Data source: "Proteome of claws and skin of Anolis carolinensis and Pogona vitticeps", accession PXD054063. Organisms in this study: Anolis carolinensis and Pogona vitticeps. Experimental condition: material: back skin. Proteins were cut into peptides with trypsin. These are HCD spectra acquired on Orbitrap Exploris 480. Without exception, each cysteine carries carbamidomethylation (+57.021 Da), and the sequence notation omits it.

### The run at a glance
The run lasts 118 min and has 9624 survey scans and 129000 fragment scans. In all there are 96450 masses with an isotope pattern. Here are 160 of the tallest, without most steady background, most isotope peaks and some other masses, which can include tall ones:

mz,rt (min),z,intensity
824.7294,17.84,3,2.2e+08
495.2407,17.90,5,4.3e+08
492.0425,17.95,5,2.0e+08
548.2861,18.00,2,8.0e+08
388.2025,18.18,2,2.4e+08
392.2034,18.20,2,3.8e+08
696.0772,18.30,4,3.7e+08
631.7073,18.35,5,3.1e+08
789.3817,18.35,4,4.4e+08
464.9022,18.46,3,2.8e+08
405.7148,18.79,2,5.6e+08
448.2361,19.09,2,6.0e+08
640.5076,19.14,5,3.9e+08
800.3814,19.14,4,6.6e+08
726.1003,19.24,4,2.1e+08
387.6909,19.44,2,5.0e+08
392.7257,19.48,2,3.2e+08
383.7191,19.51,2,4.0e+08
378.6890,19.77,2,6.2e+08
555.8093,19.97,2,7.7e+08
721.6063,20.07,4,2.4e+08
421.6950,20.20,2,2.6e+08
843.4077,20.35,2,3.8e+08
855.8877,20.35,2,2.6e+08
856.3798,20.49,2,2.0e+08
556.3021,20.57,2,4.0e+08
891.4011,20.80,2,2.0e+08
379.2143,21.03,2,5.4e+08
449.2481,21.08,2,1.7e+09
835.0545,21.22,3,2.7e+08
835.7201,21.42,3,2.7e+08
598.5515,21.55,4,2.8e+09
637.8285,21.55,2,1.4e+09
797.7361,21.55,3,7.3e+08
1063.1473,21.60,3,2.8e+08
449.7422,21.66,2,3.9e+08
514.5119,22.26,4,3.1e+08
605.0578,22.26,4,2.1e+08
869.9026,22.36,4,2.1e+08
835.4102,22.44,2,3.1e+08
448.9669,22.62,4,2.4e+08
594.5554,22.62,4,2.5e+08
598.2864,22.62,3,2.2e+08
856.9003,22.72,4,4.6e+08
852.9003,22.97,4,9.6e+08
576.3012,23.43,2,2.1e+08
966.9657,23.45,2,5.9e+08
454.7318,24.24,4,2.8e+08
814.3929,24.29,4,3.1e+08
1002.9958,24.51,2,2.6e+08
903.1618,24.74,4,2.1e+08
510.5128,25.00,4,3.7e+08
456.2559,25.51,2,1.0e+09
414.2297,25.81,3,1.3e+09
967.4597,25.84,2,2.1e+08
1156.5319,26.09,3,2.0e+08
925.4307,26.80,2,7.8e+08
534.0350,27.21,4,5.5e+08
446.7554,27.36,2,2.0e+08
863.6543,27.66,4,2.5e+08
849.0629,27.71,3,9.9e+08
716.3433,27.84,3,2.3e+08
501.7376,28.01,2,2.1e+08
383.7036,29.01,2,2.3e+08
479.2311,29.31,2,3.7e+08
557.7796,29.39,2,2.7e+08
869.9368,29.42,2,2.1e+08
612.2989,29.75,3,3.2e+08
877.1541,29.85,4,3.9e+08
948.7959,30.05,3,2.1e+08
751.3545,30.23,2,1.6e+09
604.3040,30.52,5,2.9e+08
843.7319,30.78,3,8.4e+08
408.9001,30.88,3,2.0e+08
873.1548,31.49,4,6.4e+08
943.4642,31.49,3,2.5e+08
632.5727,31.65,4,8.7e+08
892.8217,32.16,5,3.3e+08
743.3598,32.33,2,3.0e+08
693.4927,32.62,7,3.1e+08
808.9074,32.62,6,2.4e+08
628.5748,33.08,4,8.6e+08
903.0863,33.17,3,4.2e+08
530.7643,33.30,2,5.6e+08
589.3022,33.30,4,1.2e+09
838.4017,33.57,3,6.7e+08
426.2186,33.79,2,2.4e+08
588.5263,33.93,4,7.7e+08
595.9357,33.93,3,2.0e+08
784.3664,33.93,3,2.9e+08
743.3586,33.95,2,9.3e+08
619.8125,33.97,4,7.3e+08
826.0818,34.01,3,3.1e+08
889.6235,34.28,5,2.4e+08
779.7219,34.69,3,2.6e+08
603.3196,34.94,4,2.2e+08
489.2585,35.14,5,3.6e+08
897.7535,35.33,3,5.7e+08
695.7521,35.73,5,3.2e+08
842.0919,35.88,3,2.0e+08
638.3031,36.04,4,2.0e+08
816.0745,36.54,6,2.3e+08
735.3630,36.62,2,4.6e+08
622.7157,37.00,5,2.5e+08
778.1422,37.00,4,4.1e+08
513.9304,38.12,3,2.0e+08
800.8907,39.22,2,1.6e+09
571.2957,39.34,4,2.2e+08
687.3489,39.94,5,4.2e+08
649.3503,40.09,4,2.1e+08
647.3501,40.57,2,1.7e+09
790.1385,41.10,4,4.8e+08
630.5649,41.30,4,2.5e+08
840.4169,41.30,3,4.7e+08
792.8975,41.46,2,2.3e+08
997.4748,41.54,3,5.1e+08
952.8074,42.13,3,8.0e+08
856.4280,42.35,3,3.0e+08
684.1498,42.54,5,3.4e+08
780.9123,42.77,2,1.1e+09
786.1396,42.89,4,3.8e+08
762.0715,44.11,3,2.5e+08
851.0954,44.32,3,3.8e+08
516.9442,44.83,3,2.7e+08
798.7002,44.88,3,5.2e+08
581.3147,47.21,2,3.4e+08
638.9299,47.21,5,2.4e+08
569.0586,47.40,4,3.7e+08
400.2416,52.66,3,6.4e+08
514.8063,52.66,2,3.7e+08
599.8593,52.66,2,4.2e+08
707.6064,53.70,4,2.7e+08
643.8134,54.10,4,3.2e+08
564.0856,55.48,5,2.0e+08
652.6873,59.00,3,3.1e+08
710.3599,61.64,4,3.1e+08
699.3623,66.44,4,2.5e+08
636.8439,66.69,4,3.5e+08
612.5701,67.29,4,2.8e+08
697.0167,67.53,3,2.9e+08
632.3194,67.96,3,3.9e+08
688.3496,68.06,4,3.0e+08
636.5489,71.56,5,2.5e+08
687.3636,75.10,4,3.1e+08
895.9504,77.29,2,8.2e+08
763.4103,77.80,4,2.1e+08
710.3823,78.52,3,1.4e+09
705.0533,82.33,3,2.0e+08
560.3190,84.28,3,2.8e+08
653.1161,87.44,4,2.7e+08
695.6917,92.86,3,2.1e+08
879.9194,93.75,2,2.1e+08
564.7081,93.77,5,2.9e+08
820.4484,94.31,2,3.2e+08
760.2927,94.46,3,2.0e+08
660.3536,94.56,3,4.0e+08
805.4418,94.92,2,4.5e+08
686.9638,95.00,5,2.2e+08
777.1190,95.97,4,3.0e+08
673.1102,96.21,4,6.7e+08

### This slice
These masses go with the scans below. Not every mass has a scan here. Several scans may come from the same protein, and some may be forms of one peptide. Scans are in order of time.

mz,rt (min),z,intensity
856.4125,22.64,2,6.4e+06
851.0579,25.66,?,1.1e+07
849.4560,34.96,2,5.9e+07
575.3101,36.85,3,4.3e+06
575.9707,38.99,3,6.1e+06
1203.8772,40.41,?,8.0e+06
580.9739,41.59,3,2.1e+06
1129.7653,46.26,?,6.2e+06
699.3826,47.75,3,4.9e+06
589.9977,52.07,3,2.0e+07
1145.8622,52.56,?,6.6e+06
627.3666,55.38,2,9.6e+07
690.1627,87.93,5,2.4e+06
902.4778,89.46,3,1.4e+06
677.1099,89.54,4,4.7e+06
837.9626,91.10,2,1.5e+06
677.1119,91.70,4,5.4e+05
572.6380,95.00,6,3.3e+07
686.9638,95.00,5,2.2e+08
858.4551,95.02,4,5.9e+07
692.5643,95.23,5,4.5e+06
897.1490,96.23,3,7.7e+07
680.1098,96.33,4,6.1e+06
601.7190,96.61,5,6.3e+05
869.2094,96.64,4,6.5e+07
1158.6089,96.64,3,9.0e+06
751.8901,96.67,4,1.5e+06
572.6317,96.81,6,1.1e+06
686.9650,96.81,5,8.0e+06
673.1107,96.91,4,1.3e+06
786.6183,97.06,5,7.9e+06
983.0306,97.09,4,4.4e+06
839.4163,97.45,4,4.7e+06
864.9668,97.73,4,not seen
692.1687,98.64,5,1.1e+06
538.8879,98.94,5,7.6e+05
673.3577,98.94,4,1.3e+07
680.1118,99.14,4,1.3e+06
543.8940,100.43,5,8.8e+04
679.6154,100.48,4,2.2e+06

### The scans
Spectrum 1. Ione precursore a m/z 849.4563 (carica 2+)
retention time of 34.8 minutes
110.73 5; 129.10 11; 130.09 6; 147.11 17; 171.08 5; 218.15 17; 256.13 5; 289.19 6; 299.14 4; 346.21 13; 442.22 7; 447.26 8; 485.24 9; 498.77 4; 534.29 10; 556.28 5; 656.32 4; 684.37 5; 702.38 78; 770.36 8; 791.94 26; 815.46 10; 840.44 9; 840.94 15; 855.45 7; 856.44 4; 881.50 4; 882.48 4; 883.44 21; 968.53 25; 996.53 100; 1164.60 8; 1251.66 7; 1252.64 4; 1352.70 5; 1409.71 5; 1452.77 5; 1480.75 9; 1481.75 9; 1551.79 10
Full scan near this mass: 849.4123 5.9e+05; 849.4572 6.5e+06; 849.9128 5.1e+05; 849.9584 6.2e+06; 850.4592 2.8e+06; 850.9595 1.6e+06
First choice: DGRGAAQNIIPASTGAAK
Assignment confidence: near certain, 99%
Explained peaks:
b10 996.53
y8 702.38
y17++ 791.94
a10 968.53
b9 883.44
y2 218.15
y1 147.11
parent-NH3++ 840.94
y4 346.21
y1-H2O 129.10
y9 815.46
y6 534.29
b17 1551.79
b16 isotope 1481.75
b16 1480.75
parent-H2O++ 840.44
internal PASTGA 485.24
y5 447.26
b8 770.36
b12 1164.60
b9++ 442.22
a9 855.45
b13 1251.66
y3 289.19
y1-NH3 130.09
y8-H2O 684.37
internal PAS 256.13
b14 1352.70
b15 1409.71
a16 1452.77
b7 656.32
b10++ 498.77

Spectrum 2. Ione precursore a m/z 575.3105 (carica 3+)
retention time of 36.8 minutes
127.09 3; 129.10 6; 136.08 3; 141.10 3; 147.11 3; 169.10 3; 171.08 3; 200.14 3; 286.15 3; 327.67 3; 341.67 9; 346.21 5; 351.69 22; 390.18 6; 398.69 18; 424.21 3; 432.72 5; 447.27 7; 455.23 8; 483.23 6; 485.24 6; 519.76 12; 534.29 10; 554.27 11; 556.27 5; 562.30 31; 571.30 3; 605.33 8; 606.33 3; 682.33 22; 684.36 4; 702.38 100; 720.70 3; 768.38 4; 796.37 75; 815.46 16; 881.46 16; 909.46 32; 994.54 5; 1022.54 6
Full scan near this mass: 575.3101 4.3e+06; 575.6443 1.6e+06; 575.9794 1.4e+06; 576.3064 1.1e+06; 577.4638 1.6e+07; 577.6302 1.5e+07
Compared with scan 1, this peptide measures about 26.01 Da heavier. Shared peaks include scan 1's y1, y4, y6, y8 and y9. Moved by the same mass, divided by the ion's charge: that scan's b7 to 682.33, b8 to 796.37, b9 to 909.46, b9++ to 455.23, b10 to 1022.54.
First choice: [Delta:H(2)C(2)]-DGRGAAQNIIPASTGAAK
Assignment confidence: likely, 70%
Explained peaks:
y8 702.38
b8 796.37
b9 909.46
b7 682.33
y8++ 351.69
b8++ 398.69
y9 815.46
a9 881.46
b6 554.27
y6 534.29
b7++ 341.67
b9++ 455.23
y7 605.33
b10 1022.54
b8-NH3++ 390.18
y1-H2O 129.10
b5 483.23
internal PASTGA 485.24
a10 994.54
y4 346.21
a8 768.38
y2-H2O 200.14
internal PA-CO 141.10
internal PA 169.10
y1 147.11
a2 171.08

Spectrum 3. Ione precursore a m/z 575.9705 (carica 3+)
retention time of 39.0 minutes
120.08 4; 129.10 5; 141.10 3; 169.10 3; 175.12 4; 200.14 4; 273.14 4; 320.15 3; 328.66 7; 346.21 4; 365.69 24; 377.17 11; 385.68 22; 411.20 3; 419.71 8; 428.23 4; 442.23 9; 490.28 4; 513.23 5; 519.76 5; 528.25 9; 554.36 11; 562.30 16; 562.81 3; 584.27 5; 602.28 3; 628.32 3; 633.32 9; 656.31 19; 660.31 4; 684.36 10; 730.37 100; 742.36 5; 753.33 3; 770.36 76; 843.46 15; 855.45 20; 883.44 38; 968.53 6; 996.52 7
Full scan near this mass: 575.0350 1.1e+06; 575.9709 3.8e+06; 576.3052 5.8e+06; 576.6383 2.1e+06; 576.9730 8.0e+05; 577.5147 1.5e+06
First choice: DGRGAAQNIIPAS[Formyl]TGAAK
Assignment confidence: long shot, 30%
Runners-up: DGRGAAQNIIPAST[Formyl]GAAK (long shot, 10%)
The site of the modification is ambiguous.
Explained peaks, assuming the first:
y8 730.37
b8 770.36
b9 883.44
y8++ 365.69
b8++ 385.68
a9 855.45
b7 656.31
y9 843.46
b8-NH3++ 377.17
b9++ 442.23
b6 528.25
y7 633.32
b7++ 328.66
b10 996.52
a10 968.53
y1-H2O 129.10
a8 742.36
internal PAS[Formyl]TGA 513.23
y4 346.21
y2-H2O 200.14
a7 628.32
internal PA-CO 141.10
b8-NH3 753.33
b7-NH3++ 320.15
internal PA 169.10

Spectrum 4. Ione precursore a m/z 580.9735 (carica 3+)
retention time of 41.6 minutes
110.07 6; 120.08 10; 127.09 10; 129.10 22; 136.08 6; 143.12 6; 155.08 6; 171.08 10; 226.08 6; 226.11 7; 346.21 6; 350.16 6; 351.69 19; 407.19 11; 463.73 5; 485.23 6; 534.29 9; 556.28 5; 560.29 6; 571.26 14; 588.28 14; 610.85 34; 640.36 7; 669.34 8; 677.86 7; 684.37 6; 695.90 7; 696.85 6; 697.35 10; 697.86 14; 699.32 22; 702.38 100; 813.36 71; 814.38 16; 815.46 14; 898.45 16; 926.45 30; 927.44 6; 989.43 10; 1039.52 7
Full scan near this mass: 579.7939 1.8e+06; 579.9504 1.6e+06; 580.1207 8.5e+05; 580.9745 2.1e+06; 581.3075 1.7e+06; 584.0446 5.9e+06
First choice: unassigned

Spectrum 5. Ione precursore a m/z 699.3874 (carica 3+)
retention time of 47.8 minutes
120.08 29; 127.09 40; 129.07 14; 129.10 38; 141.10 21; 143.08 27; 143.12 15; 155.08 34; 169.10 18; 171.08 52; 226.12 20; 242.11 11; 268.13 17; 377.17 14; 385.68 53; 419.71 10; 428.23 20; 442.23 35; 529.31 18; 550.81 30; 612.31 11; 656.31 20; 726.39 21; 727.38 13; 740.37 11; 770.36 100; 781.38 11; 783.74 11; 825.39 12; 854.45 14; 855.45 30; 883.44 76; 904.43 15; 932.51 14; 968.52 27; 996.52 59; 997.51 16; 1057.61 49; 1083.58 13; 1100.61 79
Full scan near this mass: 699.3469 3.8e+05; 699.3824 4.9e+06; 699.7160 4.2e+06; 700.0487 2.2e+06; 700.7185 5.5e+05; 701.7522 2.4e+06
First choice: none found

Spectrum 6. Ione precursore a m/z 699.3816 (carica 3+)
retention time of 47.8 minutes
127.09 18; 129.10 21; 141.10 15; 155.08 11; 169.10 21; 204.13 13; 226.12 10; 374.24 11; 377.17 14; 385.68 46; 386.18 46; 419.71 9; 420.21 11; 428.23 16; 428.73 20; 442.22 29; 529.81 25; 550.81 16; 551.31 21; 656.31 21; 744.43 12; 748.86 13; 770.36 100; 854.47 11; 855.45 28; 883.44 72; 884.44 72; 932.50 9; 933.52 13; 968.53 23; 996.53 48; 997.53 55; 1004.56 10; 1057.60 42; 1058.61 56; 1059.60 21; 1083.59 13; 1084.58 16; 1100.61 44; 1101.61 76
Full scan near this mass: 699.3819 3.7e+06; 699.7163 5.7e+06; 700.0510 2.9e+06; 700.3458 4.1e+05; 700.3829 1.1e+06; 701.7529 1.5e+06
First choice: DGRGAAQNIIPASTGAAK[Carbamyl]AVGK
Assignment confidence: long shot, 30%
Explained peaks:
b8 770.36
b9 isotope 884.44
b9 883.44
b10 isotope 997.53
b10 996.53
b8++ 385.68
y12 1100.61
b9++ 442.22
a9 855.45
a10 968.53
y12++ isotope 551.31
b7 656.31
internal PA 169.10
y1-H2O 129.10
y12++ 550.81
internal PA-CO 141.10
b8-NH3++ 377.17
y2 204.13
y12-NH3 1083.59
y8 744.43
y4 374.24

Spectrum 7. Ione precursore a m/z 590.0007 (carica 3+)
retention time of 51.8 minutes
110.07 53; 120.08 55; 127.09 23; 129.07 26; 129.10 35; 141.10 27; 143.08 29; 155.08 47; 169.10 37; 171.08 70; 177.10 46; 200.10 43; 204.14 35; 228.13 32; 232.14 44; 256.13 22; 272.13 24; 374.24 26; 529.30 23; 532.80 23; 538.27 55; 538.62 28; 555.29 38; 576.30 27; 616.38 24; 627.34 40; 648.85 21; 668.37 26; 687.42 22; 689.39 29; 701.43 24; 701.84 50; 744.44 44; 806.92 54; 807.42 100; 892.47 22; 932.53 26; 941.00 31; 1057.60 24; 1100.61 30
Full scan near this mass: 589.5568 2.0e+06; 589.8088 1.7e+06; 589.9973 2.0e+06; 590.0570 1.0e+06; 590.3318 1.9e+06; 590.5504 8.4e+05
First choice: GAAQNIIPASTGAAK[Carbamyl]AVGK
Assignment confidence: very likely, 90%
Explained peaks:
b6-NH3 538.27
y8 744.44
b3 200.10
b6 555.29
y2 204.14
y1-H2O 129.10
internal AVG 228.13
y12 1100.61
y4 374.24
y10 932.53
b2 129.07
b7 668.37
y6 616.38
y7 687.42
internal PAS 256.13

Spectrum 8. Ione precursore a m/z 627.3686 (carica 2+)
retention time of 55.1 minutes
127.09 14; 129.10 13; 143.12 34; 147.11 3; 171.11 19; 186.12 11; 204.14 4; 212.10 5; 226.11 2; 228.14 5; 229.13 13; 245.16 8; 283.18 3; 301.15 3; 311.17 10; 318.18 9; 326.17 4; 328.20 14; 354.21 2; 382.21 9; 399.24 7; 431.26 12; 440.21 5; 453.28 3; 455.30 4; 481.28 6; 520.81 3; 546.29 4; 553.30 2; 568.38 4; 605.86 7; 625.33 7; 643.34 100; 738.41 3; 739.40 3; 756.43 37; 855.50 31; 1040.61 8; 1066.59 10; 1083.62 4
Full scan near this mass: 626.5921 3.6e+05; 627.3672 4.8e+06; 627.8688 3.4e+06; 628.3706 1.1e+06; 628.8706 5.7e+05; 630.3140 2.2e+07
First choice: AVGK[Carbamyl]VIPDLNGK
Assignment confidence: very likely, 90%
Explained peaks:
y6 643.34
y7 756.43
a2 143.12
y8 855.50
b2 171.11
internal VGK[Carbamyl] 328.20
internal GK[Carbamyl] 229.13
y1-H2O 129.10
y4 431.26
y2-H2O 186.12
y10-NH3 1066.59
b4-NH3 382.21
y3 318.18
b4 399.24
y6-H2O 625.33
b5-NH3 481.28
internal PDLN 440.21
b3 228.14
y2 204.14
internal IPD 326.17
y5 546.29
y10 1083.62
y7-H2O 738.41
y7-NH3 739.40
y1 147.11
y3-NH3 301.15

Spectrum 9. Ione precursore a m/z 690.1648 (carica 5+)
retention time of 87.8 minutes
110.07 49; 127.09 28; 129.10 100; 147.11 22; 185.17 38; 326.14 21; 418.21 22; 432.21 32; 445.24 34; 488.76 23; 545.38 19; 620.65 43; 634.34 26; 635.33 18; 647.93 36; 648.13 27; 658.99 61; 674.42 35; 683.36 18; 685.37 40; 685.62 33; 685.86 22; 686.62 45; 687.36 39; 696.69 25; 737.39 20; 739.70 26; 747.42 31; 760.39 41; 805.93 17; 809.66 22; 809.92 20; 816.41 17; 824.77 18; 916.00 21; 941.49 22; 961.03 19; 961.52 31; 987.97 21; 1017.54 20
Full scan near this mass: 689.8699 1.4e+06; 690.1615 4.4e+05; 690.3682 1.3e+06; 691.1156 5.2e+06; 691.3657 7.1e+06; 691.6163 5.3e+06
First choice: VIHDNFHIIEGLM[Oxidation]TTVHAITATQKTVDGPSGK
Assignment confidence: toss-up, 60%
Explained peaks:
y1-H2O 129.10
immonium H 110.07
y8 760.39
a2 185.17
y5 445.24
b7++ 432.21
b8++ 488.76
b12-H2O++ 685.86
y1 147.11
b14-H2O++ 809.92
y15++ 737.39
y16++ 805.93

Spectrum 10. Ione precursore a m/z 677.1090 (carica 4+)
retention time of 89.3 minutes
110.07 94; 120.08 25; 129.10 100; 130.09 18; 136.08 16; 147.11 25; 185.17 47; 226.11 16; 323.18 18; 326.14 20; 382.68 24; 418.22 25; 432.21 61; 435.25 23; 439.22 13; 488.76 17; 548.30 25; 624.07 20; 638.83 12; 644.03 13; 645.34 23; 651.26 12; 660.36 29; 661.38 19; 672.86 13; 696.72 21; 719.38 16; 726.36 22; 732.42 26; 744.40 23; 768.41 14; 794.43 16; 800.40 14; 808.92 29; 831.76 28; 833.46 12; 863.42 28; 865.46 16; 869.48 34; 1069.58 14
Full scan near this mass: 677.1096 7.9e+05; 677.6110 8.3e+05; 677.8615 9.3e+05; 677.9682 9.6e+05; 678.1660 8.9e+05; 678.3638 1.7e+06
First choice: VIHDNFHIIEGLM[Oxidation]TTVHAITATQK
Assignment confidence: very likely, 90%
Explained peaks:
y1-H2O 129.10
immonium H 110.07
b7++ 432.21
a2 185.17
y8 869.48
y15++ 808.92
b7 863.42
y22+++ 831.76
y7 732.42
y5 548.30
immonium F 120.08
y1 147.11
y14++ 744.40
y8++ 435.25
b6 726.36
y22++++ 624.07
y6 661.38
y1-NH3 130.09
b8++ 488.76
y16++ 865.46
y15-NH3++ 800.40

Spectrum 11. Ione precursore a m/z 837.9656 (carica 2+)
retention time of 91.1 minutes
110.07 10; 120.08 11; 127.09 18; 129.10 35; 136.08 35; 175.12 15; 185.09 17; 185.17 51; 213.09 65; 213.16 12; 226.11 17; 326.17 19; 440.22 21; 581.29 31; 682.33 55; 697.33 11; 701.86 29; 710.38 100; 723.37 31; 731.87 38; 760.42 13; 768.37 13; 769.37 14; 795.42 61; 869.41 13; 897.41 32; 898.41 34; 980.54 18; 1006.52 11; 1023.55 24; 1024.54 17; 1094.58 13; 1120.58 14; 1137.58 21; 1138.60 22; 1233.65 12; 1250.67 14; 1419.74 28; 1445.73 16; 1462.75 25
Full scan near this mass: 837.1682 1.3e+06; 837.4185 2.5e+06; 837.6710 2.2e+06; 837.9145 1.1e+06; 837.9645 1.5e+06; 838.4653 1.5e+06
First choice: VIPDLNGK[Carbamyl]LTGMAFR
Assignment confidence: very likely, 90%
Explained peaks:
internal PD 213.09
y7 795.42
y6 682.33
a2 185.17
y13++ 731.87
y5 581.29
y13-NH3++ 723.37
y13 1462.75
y9 1023.55
y10 1137.58
internal PDLN 440.22
internal IPD 326.17
internal PD-CO 185.09
y13-NH3 1445.73
y1 175.12
y11 1250.67
y10-NH3 1120.58
y11-NH3 1233.65
b2 213.16
immonium F 120.08
y9-NH3 1006.52

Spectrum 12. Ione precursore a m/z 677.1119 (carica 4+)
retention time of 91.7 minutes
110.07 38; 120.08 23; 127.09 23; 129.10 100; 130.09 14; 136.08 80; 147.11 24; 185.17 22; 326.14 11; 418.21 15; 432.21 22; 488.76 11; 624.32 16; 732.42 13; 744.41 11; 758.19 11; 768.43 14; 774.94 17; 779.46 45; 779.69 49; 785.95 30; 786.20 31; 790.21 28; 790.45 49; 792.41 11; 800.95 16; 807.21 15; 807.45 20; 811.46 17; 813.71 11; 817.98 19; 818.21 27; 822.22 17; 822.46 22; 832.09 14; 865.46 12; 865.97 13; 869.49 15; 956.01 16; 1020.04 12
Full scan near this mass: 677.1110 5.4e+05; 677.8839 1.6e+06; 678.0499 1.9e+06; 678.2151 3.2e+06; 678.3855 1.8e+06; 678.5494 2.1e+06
The same precursor as scan 10, but 2 min later. Shared peaks include that scan's b7++, b8++, y1, y7, y8, y14++ and y16++.
First choice: VIHDNFHIIEGLM[Oxidation]TTVHAITATQK
Assignment confidence: very likely, 90%
Explained peaks:
y1-H2O 129.10
immonium H 110.07
y1 147.11
immonium F 120.08
a2 185.17
b7++ 432.21
y8 869.49
y1-NH3 130.09
y7 732.42
y16++ 865.46
y14++ 744.41
b8++ 488.76

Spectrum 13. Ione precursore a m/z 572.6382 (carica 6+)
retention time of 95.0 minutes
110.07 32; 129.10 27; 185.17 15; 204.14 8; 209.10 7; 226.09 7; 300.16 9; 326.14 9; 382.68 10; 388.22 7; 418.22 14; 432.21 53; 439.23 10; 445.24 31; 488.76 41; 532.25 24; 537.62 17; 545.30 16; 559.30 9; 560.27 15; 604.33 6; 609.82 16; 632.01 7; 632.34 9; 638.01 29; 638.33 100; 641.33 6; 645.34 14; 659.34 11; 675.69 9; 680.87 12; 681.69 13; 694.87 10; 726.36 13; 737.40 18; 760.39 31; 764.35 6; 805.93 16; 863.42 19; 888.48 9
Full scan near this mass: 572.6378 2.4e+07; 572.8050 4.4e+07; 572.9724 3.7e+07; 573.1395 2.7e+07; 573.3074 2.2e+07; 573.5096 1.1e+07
Against scan 10, the neutral mass is about 725.38 Da heavier. The peaks in common include scan 10's b6, b7, b7++ and b8++.
First choice: VIHDNFHIIEGLMTTVHAITATQKTVDGPSGK
Assignment confidence: near certain, 99%
Explained peaks:
b11++ 638.33
b7++ 432.21
b8++ 488.76
immonium H 110.07
y8 760.39
y5 445.24
y19+++ 638.01
y1-H2O 129.10
b7 863.42
y15++ 737.40
y16+++ 537.62
y16++ 805.93
b9++ 545.30
b10++ 609.82
a2 185.17
y6 560.27
y13++ 645.34
y20+++ 681.69
b6 726.36
y7 659.34
b12++ 694.87
y9 888.48
y11++ 559.30
internal IEG 300.16
y2 204.14
internal HA 209.10
y4 388.22
y18+++ 604.33
y7-H2O 641.33

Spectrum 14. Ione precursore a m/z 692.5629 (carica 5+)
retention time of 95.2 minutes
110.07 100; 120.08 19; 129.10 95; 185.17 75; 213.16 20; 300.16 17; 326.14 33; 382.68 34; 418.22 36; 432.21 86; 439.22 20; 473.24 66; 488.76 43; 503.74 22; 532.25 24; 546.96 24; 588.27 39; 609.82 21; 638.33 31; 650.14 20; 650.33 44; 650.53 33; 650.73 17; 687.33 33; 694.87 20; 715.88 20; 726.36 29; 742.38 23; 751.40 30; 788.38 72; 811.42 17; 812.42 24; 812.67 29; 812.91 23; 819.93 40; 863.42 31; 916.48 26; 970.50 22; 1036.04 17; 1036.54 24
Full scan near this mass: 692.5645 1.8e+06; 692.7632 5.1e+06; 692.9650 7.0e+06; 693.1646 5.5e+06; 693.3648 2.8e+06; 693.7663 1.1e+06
Against scan 13, the neutral mass is about 27.99 Da heavier. Recurring here: scan 13's b6, b7, b7++, b8++, b10++, b11++ and b12++. Shifted by that mass: scan 13's y5 to 473.24, y6 to 588.27, y7 to 687.33, y8 to 788.38, y9 to 916.48.
First choice: VIHDNFHIIEGLMTTVHAITATQKTVDGPS[Formyl]GK
Assignment confidence: very likely, 85%
Explained peaks:
immonium H 110.07
y1-H2O 129.10
b7++ 432.21
a2 185.17
y8 788.38
y5 473.24
y13-H2O++ 650.33
b8++ 488.76
y16++ 819.93
y6 588.27
y7 687.33
b11++ 638.33
b7 863.42
y15++ 751.40
b6 726.36
y9 916.48
y16+++ 546.96
y20++ isotope 1036.54
y19++ 970.50
b10++ 609.82
b12++ 694.87
y14++ 715.88
b2 213.16
y30^5 650.14
immonium F 120.08
internal IEG 300.16
y16-NH3++ 811.42
y20++ 1036.04

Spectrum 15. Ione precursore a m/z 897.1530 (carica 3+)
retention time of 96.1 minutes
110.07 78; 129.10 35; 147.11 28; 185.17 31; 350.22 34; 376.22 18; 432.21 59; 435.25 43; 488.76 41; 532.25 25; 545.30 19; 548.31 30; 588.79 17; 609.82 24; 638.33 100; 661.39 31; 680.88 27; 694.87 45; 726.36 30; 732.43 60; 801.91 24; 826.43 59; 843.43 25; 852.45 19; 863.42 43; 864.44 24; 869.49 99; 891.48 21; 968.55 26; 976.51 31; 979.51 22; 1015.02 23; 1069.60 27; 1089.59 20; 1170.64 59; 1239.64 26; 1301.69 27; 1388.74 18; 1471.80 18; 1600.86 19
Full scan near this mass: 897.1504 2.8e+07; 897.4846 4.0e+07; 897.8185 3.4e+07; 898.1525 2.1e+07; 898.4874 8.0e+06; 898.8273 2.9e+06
Compared with scan 10, the neutral mass is about 15.97 Da lighter. Shared peaks include that scan's b7++, b8++, y1, y5, y6, y7, y8 and y8++. Shifted by that mass, divided by the ion's charge: that scan's y22+++ to 826.43.
First choice: VIHDNFHIIEGLMTTVHAITATQK
Assignment confidence: very likely, 90%
Explained peaks:
b11++ 638.33
y8 869.49
immonium H 110.07
y7 732.43
b7++ 432.21
y22+++ 826.43
b12++ 694.87
y8++ 435.25
b7 863.42
b8++ 488.76
y1-H2O 129.10
b3 350.22
b8 976.51
a2 185.17
y6 661.39
y5 548.31
b6 726.36
y1 147.11
y10 1069.60
y12 1301.69
y9 968.55
b10++ 609.82
b14-H2O++ 801.91
b18++ 1015.02
b17++ 979.51
parent-NH3+++ 891.48
b9 1089.59
b9++ 545.30
y15 1600.86
b12 1388.74
y14 1471.80
y3 376.22

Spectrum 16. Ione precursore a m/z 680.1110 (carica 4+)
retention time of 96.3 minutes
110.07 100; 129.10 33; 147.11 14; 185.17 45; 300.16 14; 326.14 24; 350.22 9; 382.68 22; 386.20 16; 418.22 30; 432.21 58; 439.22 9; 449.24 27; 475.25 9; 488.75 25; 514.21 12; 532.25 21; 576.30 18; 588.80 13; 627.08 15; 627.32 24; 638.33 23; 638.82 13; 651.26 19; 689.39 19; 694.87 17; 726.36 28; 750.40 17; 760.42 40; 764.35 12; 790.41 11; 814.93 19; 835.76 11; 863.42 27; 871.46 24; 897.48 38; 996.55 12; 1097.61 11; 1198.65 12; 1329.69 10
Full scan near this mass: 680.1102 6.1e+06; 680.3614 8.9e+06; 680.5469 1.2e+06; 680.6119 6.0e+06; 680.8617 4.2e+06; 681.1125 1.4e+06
Against scan 15, this peptide measures about 27.98 Da heavier. Recurring here: that scan's b3, b6, b7, b7++, b8++, b11++, b12++ and y1. Moved by the same mass, divided by the ion's charge: that scan's y7 to 760.42, y8 to 897.48, y8++ to 449.24, y12 to 1329.69, y22+++ to 835.76.
First choice: VIHDNFHIIEGLMTTVHAITAT[Formyl]QK
Assignment confidence: likely, 80%
Explained peaks:
immonium H 110.07
b7++ 432.21
a2 185.17
y7 760.42
y8 897.48
y1-H2O 129.10
b6 726.36
y8++ 449.24
b7 863.42
b8++ 488.75
y16++ 871.46
b11++ 638.33
y6 689.39
y15++ 814.93
y5 576.30
y14++ 750.40
b12++ 694.87
y3-H2O 386.20
y22++++ 627.08
y1 147.11
internal IEG 300.16
y9 996.55
y11 1198.65
internal HDNF 514.21
y10 1097.61
y22+++ 835.76
y12 1329.69
y4 475.25
b3 350.22

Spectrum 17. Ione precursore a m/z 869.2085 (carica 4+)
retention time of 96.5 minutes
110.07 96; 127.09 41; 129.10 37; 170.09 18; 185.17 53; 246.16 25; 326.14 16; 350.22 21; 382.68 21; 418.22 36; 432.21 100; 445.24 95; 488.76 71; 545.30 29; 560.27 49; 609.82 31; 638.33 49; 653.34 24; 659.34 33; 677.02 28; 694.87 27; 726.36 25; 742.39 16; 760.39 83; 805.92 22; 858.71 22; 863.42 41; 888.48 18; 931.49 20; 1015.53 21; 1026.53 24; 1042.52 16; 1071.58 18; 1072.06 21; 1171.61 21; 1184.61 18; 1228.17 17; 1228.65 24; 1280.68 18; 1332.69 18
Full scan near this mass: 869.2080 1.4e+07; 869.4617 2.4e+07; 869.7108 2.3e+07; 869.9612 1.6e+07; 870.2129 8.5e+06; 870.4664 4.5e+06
Relative to scan 13, the neutral mass is about 43.02 Da heavier. The peaks in common include scan 13's b9++, b10++, b11++, b12++, y5, y6, y7 and y8. Moved by the same mass: scan 13's y9 to 931.49.
First choice: VIHDNFHIIEGLMTTVHAITATQK[Carbamyl]TVDGPSGK
Assignment confidence: very likely, 90%
Explained peaks:
b7++ 432.21
immonium H 110.07
y5 445.24
y8 760.39
b8++ 488.76
a2 185.17
b11++ 638.33
y6 560.27
b7 863.42
y1-H2O 129.10
y7 659.34
b10++ 609.82
b9++ 545.30
b18+++ 677.02
b12++ 694.87
b6 726.36
b17+++ 653.34
b3 350.22
y9 931.49
b19++ 1071.58
y23-NH3++ 1184.61
y13 1332.69
y10-NH3 1042.52

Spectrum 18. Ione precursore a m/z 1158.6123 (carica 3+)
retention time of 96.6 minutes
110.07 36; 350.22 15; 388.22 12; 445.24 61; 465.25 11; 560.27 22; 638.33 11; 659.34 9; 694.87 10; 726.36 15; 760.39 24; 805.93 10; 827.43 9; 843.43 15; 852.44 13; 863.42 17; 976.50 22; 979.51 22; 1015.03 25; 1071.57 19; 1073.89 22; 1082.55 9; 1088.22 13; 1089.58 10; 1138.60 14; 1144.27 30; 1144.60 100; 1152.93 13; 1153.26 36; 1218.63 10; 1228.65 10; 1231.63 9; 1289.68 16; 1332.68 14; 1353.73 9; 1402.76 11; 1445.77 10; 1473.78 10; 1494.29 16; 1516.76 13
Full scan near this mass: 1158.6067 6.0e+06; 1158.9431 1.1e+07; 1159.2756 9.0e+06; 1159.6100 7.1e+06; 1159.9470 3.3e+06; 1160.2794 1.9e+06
The same neutral mass as scan 17, at another charge and at about the same time. The peaks in common include scan 17's b11++, b12++, b19++, y5, y6, y7, y8 and y13.
First choice: VIHDNFHIIEGLMTTVHAITATQK[Carbamyl]TVDGPSGK
Assignment confidence: very likely, 85%
Explained peaks:
y5 445.24
parent-NH3+++ isotope 1153.26
immonium H 110.07
b18++ 1015.03
y8 760.39
y6 560.27
b17++ 979.51
b8 976.50
b19++ 1071.57
b7 863.42
b6 726.36
b3 350.22
y13 1332.68
b15-H2O++ 852.44
parent-NH3+++ 1152.93
y4 388.22
b11++ 638.33
b4 465.25
b12++ 694.87
b9 1089.58
b10 1218.63
y14 1445.77
y12 1231.63
y7 659.34
y16++ 827.43

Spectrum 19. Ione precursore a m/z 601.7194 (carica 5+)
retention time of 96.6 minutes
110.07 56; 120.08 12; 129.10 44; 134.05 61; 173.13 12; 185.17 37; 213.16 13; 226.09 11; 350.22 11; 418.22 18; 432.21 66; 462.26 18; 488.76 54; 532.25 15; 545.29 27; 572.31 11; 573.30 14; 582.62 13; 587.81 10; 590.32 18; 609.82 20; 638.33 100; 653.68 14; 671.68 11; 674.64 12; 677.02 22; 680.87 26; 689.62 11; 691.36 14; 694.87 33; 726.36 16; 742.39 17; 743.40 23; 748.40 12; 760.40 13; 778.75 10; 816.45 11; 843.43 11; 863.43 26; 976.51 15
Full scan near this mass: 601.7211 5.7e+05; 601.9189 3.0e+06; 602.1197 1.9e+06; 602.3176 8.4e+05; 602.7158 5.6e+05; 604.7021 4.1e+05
Relative to scan 15, this peptide measures about 315.12 Da heavier. The peaks in common include scan 15's b7, b7++, b8, b8++, b9++, b10++, b11++ and b12++.
First choice: VIHDNFHIIEGLMTTVHAITATQKTVD
Assignment confidence: near certain, 99%
Explained peaks:
b11++ 638.33
b7++ 432.21
y1 134.05
immonium H 110.07
b8++ 488.76
a2 185.17
b12++ 694.87
b9++ 545.29
b7 863.43
y14++ 743.40
b18+++ 677.02
b10++ 609.82
y4 462.26
y5 590.32
b6 726.36
b8 976.51
y6 691.36
b2 213.16
b13++ 760.40
immonium F 120.08
b20+++ 748.40
y5-H2O 572.31
b3 350.22

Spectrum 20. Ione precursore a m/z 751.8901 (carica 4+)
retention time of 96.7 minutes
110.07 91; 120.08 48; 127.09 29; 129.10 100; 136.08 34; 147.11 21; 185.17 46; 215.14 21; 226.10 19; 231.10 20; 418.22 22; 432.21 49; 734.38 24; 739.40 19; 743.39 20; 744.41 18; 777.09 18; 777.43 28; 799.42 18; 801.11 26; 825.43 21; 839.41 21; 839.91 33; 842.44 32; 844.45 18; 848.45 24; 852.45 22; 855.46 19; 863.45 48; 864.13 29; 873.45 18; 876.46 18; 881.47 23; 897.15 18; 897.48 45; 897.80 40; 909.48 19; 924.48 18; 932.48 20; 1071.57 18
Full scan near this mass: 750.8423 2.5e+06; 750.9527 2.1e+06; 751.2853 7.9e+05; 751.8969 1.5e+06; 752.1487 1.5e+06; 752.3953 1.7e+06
First choice: VIHDNFHIIEGLMTTVHAITATQKTVD
Assignment confidence: long shot, 30%
Explained peaks:
immonium H 110.07
b7++ 432.21
immonium F 120.08
y8 863.45
a2 185.17
b23+++ 848.45
y14++ 743.39
b19++ 1071.57

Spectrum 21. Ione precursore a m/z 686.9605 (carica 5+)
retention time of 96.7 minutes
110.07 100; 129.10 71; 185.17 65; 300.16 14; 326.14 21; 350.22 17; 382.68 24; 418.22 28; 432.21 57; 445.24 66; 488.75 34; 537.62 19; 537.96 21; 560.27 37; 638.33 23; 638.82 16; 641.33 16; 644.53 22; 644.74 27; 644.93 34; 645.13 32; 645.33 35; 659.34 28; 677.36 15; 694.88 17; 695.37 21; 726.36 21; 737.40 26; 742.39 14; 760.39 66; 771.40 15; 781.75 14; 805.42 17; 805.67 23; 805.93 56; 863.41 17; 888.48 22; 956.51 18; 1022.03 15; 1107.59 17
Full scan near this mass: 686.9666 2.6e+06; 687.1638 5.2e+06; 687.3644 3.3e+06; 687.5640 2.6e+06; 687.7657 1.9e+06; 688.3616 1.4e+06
Same neutral mass as scan 13, in a different charge state, but 2 min later. The peaks in common include that scan's y6, y7, y8, y9, y13++, y15++, y16++ and y16+++.
First choice: VIHDNFHIIEGLMTTVHAITATQKTVDGPSGK
Assignment confidence: very likely, 90%
Explained peaks:
immonium H 110.07
y1-H2O 129.10
y5 445.24
y8 760.39
a2 185.17
b7++ 432.21
y16++ 805.93
y6 560.27
y13++ 645.33
b8++ 488.75
y7 659.34
y30^5 isotope 644.74
y15++ 737.40
b11++ 638.33
y30^5 644.53
y9 888.48
y16+++ isotope 537.96
b6 726.36
y16+++ 537.62
y19++ 956.51
b3 350.22
b7 863.41
b12++ 694.88
y7-H2O 641.33
y20++ 1022.03
internal IEG 300.16

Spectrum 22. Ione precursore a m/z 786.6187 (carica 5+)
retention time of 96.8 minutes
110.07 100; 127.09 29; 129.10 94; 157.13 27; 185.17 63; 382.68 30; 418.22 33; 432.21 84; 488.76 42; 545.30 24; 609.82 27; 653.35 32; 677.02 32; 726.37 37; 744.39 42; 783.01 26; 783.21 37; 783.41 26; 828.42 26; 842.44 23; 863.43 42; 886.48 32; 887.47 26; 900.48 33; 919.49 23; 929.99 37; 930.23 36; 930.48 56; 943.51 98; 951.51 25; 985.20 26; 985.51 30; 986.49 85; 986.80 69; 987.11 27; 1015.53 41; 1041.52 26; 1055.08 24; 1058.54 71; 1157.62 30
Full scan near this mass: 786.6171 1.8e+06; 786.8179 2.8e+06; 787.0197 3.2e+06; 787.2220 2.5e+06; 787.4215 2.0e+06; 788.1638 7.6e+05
First choice: VIHDNFHIIEGLMTTVHAITATQKTVDGPSGK[Carbamyl]LWR
Assignment confidence: long shot, 35%
Explained peaks:
immonium H 110.07
y8 943.51
b7++ 432.21
y9 1058.54
a2 185.17
b7 863.43
b8++ 488.76
parent-NH3^5 783.21
b6 726.37
b17+++ 653.35
b18+++ 677.02
y7 886.48
y10 1157.62
b10++ 609.82
parent-H2O^5 783.01
y27+++ 985.20
y9-NH3 1041.52
parent-NH3^5 isotope 783.41
y19++ 1055.08
b9++ 545.30

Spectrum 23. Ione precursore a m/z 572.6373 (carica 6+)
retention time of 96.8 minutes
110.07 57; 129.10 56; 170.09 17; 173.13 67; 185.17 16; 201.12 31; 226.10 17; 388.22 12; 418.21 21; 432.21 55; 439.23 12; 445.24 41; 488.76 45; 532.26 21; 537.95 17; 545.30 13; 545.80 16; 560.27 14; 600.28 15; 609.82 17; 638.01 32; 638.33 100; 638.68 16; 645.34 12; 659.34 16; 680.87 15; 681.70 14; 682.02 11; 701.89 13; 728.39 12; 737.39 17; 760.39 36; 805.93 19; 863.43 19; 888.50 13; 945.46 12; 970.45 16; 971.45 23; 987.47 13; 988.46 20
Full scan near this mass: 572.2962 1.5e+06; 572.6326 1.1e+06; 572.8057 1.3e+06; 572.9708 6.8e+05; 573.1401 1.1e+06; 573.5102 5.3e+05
The same precursor as scan 13, but 2 min later. Shared peaks include scan 13's y7, y8, y9, y13++, y15++, y16++, y19+++ and y20+++.
First choice: VIHDNFHIIEGLMTTVHAITATQKTVDGPSGK
Assignment confidence: near certain, 99%
Explained peaks:
b11++ 638.33
internal TV-CO 173.13
immonium H 110.07
y1-H2O 129.10
b7++ 432.21
b8++ 488.76
y5 445.24
y8 760.39
y19+++ 638.01
internal TV 201.12
b7 863.43
y16++ 805.93
y15++ 737.39
b10++ 609.82
b9++ isotope 545.80
a2 185.17
y7 659.34
y6 560.27
y20+++ 681.70
b9++ 545.30
y14++ 701.89
y9 888.50
y13++ 645.34
y15-H2O++ 728.39
y4 388.22

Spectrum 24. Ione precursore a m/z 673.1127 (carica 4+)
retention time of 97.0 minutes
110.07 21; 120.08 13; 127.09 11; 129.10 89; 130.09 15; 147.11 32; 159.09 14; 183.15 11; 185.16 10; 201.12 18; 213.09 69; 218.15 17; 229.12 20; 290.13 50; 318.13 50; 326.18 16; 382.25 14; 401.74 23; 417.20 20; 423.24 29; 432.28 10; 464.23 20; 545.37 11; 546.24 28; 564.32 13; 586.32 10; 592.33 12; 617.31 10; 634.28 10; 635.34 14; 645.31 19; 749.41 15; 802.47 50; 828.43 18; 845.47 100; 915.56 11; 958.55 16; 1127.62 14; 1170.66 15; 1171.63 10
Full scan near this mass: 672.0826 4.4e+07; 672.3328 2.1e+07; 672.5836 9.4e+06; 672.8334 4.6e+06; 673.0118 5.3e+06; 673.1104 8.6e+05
First choice: VIHDNFHIIEGLMTTVHAITATQK
Assignment confidence: toss-up, 60%
Explained peaks:
y1-H2O 129.10
y1 147.11
immonium H 110.07
b8+++ 326.18
y1-NH3 130.09
y11 1170.66
immonium F 120.08
a2 185.16

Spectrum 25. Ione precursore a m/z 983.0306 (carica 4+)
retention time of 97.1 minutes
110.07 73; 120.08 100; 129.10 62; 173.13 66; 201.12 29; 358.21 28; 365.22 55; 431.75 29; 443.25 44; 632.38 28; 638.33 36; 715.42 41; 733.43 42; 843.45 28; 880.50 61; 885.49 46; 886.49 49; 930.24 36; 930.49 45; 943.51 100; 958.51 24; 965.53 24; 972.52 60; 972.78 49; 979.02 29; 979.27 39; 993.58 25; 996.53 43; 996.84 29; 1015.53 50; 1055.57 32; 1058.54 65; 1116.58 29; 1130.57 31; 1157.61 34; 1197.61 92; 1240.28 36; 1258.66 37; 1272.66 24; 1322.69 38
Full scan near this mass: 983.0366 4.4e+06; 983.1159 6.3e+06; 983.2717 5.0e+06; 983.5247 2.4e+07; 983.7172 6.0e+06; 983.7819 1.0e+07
First choice: VIHDNFHIIEGLMTTVHAITATQKTVDGPSGK[Carbamyl]LWR
Assignment confidence: toss-up, 40%
Explained peaks:
immonium F 120.08
y8 943.51
immonium H 110.07
y9 1058.54
y7 886.49
y11 1258.66
b11++ 638.33
y10 1157.61
internal TQK 358.21

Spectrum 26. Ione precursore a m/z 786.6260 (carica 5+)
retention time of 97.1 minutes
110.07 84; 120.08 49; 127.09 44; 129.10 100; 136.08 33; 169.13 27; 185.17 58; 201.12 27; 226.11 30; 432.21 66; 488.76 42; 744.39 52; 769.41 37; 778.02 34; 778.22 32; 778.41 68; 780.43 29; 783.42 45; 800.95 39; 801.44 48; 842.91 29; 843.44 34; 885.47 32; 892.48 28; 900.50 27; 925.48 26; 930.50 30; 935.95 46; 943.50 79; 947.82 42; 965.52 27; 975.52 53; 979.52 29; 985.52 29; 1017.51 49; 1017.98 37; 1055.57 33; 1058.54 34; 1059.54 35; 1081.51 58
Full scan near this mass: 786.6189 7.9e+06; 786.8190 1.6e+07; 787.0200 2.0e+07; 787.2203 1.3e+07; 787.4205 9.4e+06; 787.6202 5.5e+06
First choice: VIHDNFHIIEGLMTTVHAITATQKTVDGPSGK[Carbamyl]LWR
Assignment confidence: long shot, 30%
Explained peaks:
immonium H 110.07
y8 943.50
b7++ 432.21
a2 185.17
immonium F 120.08
b8++ 488.76
y9 isotope 1059.54
y9 1058.54
y24+++ 885.47
y8-H2O 925.48

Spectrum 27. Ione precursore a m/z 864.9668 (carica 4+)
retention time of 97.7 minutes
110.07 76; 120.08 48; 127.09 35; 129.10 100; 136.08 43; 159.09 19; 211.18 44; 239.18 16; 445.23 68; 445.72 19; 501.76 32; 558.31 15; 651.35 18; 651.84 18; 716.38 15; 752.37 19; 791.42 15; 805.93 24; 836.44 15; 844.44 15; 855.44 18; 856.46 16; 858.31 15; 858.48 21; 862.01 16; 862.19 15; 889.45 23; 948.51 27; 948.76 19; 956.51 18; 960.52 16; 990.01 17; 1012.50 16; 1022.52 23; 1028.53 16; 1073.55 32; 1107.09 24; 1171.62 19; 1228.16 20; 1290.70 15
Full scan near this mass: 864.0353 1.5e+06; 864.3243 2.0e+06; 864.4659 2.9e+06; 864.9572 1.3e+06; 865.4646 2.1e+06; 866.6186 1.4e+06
First choice: [Delta:H(2)C(2)]-VIHDNFHIIEGLMTTVHAITATQKTVDGPSGK
Assignment confidence: long shot, 30%
Explained peaks:
y1-H2O 129.10
immonium H 110.07
immonium F 120.08
a2 211.18
b8++ 501.76
y30+++ 1073.55
y16++ 805.93
y22++ 1107.09
y24++ 1228.16
y23++ 1171.62
b6 752.37
y19++ 956.51
b2 239.18
b9++ 558.31

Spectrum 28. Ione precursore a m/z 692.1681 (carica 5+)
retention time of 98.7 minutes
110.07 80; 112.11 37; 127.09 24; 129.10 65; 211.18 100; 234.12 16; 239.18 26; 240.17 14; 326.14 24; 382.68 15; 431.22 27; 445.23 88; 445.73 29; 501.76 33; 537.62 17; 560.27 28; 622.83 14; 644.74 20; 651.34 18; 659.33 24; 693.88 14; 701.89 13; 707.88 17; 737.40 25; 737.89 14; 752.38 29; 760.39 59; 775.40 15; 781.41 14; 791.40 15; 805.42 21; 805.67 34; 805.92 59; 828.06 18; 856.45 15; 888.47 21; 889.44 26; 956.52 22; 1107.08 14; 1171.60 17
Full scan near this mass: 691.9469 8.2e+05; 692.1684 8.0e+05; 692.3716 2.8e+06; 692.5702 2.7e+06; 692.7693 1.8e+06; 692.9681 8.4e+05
First choice: [Delta:H(2)C(2)]-VIHDNFHIIEGLMTTVHAITATQKTVDGPSGK
Assignment confidence: toss-up, 45%
Explained peaks:
a2 211.18
immonium H 110.07
y1-H2O 129.10
y16++ 805.92
y8 760.39
b8++ 501.76
b6 752.38
y6 560.27
b2 239.18
b7 889.44
y15++ 737.40
y7 659.33
y19++ 956.52
y9 888.47
b11++ 651.34
b12++ 707.88
y16+++ 537.62
y23++ 1171.60
y22++ 1107.08
y23+++ 781.41
b10++ 622.83
y14++ 701.89

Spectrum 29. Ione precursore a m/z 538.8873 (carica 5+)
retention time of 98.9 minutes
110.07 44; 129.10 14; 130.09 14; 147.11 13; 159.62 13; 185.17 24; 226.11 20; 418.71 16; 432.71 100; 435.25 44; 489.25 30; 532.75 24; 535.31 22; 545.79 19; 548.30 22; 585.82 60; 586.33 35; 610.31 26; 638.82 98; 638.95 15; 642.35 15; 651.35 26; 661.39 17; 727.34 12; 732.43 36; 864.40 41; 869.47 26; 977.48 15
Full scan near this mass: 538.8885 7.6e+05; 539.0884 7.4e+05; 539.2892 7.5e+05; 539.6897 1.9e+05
Compared with scan 15, this peptide measures about 0.96 Da heavier. Shared peaks include scan 15's y1, y5, y6, y7, y8 and y8++. Shifted by that mass, divided by the ion's charge: that scan's b6 to 727.34, b8 to 977.48, b8++ to 489.25, b9++ to 545.79, b10++ to 610.31.
First choice: VIHDN[Deamidated]FHIIEGLMTTVHAITATQK
Assignment confidence: very likely, 90%
Explained peaks:
b7++ 432.71
b11++ 638.82
y11++ 585.82
y8++ 435.25
immonium H 110.07
b7 864.40
y7 732.43
b8++ 489.25
y12++ 651.35
b10++ 610.31
y8 869.47
a2 185.17
y10++ 535.31
y5 548.30
b9++ 545.79
y6 661.39
y12-H2O++ 642.35
b8 977.48
y1-H2O 129.10
y1-NH3 130.09
y1 147.11
b6 727.34

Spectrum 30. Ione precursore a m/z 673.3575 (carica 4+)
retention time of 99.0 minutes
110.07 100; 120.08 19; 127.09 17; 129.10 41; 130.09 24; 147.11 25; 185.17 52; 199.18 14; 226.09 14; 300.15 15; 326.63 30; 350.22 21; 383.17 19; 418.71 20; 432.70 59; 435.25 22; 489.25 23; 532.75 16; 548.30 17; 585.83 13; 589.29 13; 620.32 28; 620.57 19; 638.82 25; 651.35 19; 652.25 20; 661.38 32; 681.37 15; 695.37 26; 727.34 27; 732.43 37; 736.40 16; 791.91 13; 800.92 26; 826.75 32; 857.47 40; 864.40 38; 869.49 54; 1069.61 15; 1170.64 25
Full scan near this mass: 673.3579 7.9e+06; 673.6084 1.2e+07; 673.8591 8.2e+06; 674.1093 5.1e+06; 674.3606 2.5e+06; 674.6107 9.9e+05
The same neutral mass as scan 29, at another charge and at about the same time. The peaks in common include that scan's y1, y5, y6, y7, y8, y8++, y11++ and y12++.
First choice: VIHDN[Deamidated]FHIIEGLMTTVHAITATQK
Assignment confidence: very likely, 95%
Explained peaks:
immonium H 110.07
b7++ 432.70
y8 869.49
a2 185.17
y1-H2O 129.10
y16++ 857.47
b7 864.40
y7 732.43
y6 661.38
y22+++ 826.75
y22++++ 620.32
b6 727.34
y15++ 800.92
b12++ 695.37
y11 1170.64
y1 147.11
b11++ 638.82
y1-NH3 130.09
b8++ 489.25
y8++ 435.25
b3 350.22
immonium F 120.08
y22++++ isotope 620.57
y12++ 651.35
y5 548.30
y14++ 736.40
internal IEG 300.15
y10 1069.61
y11++ 585.83
y15-H2O++ 791.91

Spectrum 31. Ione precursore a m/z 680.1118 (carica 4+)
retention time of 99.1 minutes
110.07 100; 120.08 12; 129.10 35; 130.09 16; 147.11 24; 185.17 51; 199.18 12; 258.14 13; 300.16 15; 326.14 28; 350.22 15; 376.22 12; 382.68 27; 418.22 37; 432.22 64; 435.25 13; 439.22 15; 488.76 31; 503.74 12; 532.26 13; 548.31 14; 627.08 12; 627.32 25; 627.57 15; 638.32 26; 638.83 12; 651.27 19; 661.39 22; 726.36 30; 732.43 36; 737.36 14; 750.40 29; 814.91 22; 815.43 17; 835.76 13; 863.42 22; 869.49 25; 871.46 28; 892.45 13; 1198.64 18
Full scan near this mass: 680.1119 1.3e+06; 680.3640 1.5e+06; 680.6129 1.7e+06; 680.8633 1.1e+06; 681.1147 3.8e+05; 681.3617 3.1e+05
First choice: VIHDNFHIIEGLMT[Formyl]TVHAITATQK
Assignment confidence: toss-up, 45%
Runners-up: VIHDNFHIIEGLMTT[Formyl]VHAITATQK (toss-up, 45%)
The site of the modification is ambiguous.
Explained peaks, assuming the first:
immonium H 110.07
b7++ 432.22
a2 185.17
y7 732.43
y1-H2O 129.10
b8++ 488.76
b6 726.36
y14++ 750.40
y16++ 871.46
b11++ 638.32
y8 869.49
y1 147.11
b7 863.42
y15++ 814.91
y6 661.39
y11 1198.64
y1-NH3 130.09
internal IEG 300.16
b3 350.22
y5 548.31
y8++ 435.25
y22+++ 835.76
y2-NH3 258.14
y3 376.22
immonium F 120.08

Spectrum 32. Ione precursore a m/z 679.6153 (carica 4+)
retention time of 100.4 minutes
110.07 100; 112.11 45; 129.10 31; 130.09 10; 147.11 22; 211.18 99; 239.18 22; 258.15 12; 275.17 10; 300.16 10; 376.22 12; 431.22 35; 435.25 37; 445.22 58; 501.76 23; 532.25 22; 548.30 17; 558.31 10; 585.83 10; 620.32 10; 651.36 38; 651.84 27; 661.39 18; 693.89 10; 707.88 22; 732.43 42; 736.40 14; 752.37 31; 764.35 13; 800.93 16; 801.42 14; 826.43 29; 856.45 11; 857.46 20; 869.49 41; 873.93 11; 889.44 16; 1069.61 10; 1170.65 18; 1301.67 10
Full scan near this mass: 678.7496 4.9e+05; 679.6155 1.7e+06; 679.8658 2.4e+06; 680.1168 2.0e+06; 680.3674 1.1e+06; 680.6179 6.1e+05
Compared with scan 15, this peptide measures about 25.99 Da heavier. Shared peaks include that scan's y3, y5, y6, y7, y8, y8++, y10 and y22+++. Shifted by that mass, divided by the ion's charge: that scan's b7 to 889.44, b7++ to 445.22, b8++ to 501.76, b9++ to 558.31, b12++ to 707.88.
First choice: [Delta:H(2)C(2)]-VIHDNFHIIEGLMTTVHAITATQK
Assignment confidence: very likely, 85%
Explained peaks:
immonium H 110.07
a2 211.18
b7++ 445.22
y7 732.43
y8 869.49
y12++ 651.36
y8++ 435.25
y1-H2O 129.10
b6 752.37
y22+++ 826.43
b8++ 501.76
b2 239.18
y1 147.11
b12++ 707.88
y16++ 857.46
y6 661.39
y11 1170.65
y5 548.30
y15++ 800.93
b7 889.44
y14++ 736.40
y2-NH3 258.15
y3 376.22
y11++ 585.83
y1-NH3 130.09
y2 275.17
b11 1301.67
y10 1069.61
internal IEG 300.16
b9++ 558.31

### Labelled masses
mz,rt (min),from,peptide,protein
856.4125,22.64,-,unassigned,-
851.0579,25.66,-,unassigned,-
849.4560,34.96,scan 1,DGRGAAQNIIPASTGAAK,GAPDH
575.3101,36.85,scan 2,[Delta:H(2)C(2)]-DGRGAAQNIIPASTGAAK (uncertain),"GAPDH, if the peptide is right"
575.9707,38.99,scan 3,DGRGAAQNIIPAS[Formyl]TGAAK (only a guess),"GAPDH, if the peptide is right"
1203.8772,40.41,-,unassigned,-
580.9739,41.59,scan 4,unassigned,-
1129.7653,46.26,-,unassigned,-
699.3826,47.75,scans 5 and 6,DGRGAAQNIIPASTGAAK[Carbamyl]AVGK (only a guess),"GAPDH, if the peptide is right"
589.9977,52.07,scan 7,GAAQNIIPASTGAAK[Carbamyl]AVGK,GAPDH
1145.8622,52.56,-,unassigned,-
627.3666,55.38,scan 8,AVGK[Carbamyl]VIPDLNGK,GAPDH
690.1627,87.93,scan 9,VIHDNFHIIEGLM[Oxidation]TTVHAITATQKTVDGPSGK (uncertain),"GAPDH, if the peptide is right"
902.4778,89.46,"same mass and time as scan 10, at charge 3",VIHDNFHIIEGLM[Oxidation]TTVHAITATQK,GAPDH
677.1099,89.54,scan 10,VIHDNFHIIEGLM[Oxidation]TTVHAITATQK,GAPDH
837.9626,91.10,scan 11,VIPDLNGK[Carbamyl]LTGMAFR,GAPDH
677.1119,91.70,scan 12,VIHDNFHIIEGLM[Oxidation]TTVHAITATQK,GAPDH
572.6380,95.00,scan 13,VIHDNFHIIEGLMTTVHAITATQKTVDGPSGK,GAPDH
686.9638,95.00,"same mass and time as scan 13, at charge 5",VIHDNFHIIEGLMTTVHAITATQKTVDGPSGK,GAPDH
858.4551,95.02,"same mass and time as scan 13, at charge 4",VIHDNFHIIEGLMTTVHAITATQKTVDGPSGK,GAPDH
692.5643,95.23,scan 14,VIHDNFHIIEGLMTTVHAITATQKTVDGPS[Formyl]GK,GAPDH
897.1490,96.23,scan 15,VIHDNFHIIEGLMTTVHAITATQK,GAPDH
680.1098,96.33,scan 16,VIHDNFHIIEGLMTTVHAITAT[Formyl]QK (uncertain),"GAPDH, if the peptide is right"
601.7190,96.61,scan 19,VIHDNFHIIEGLMTTVHAITATQKTVD,GAPDH
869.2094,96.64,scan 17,VIHDNFHIIEGLMTTVHAITATQK[Carbamyl]TVDGPSGK,GAPDH
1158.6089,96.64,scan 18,VIHDNFHIIEGLMTTVHAITATQK[Carbamyl]TVDGPSGK,GAPDH
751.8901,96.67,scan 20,VIHDNFHIIEGLMTTVHAITATQKTVD (only a guess),"GAPDH, if the peptide is right"
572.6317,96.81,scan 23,VIHDNFHIIEGLMTTVHAITATQKTVDGPSGK,GAPDH
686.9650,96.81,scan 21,VIHDNFHIIEGLMTTVHAITATQKTVDGPSGK,GAPDH
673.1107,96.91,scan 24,VIHDNFHIIEGLMTTVHAITATQK (uncertain),"GAPDH, if the peptide is right"
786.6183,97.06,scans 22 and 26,VIHDNFHIIEGLMTTVHAITATQKTVDGPSGK[Carbamyl]LWR (only a guess),"GAPDH, if the peptide is right"
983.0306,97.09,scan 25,VIHDNFHIIEGLMTTVHAITATQKTVDGPSGK[Carbamyl]LWR (only a guess),"GAPDH, if the peptide is right"
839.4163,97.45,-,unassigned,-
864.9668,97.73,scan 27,[Delta:H(2)C(2)]-VIHDNFHIIEGLMTTVHAITATQKTVDGPSGK (only a guess),"GAPDH, if the peptide is right"
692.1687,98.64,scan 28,[Delta:H(2)C(2)]-VIHDNFHIIEGLMTTVHAITATQKTVDGPSGK (only a guess),"GAPDH, if the peptide is right"
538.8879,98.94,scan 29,VIHDN[Deamidated]FHIIEGLMTTVHAITATQK,GAPDH
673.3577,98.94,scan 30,VIHDN[Deamidated]FHIIEGLMTTVHAITATQK,GAPDH
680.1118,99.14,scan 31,VIHDNFHIIEGLMT[Formyl]TVHAITATQK (site uncertain),GAPDH
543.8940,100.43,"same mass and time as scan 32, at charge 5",[Delta:H(2)C(2)]-VIHDNFHIIEGLMTTVHAITATQK,GAPDH
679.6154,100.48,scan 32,[Delta:H(2)C(2)]-VIHDNFHIIEGLMTTVHAITATQK,GAPDH

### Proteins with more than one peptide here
- Scans 1, 7, 8, 10, 11, 12, 13, 14, 15, 17, 18, 19, 21, 23, 29, 30, 31 and 32: 7 peptides of Glyceraldehyde-3-phosphate dehydrogenase (GAPDH, A0A6J0UNX2). These scans cover residues 161-192 and 196-232 of its 333 residues. Scans 2, 3, 6, 9, 16, 20, 22, 24, 25, 26, 27 and 28 may belong here too.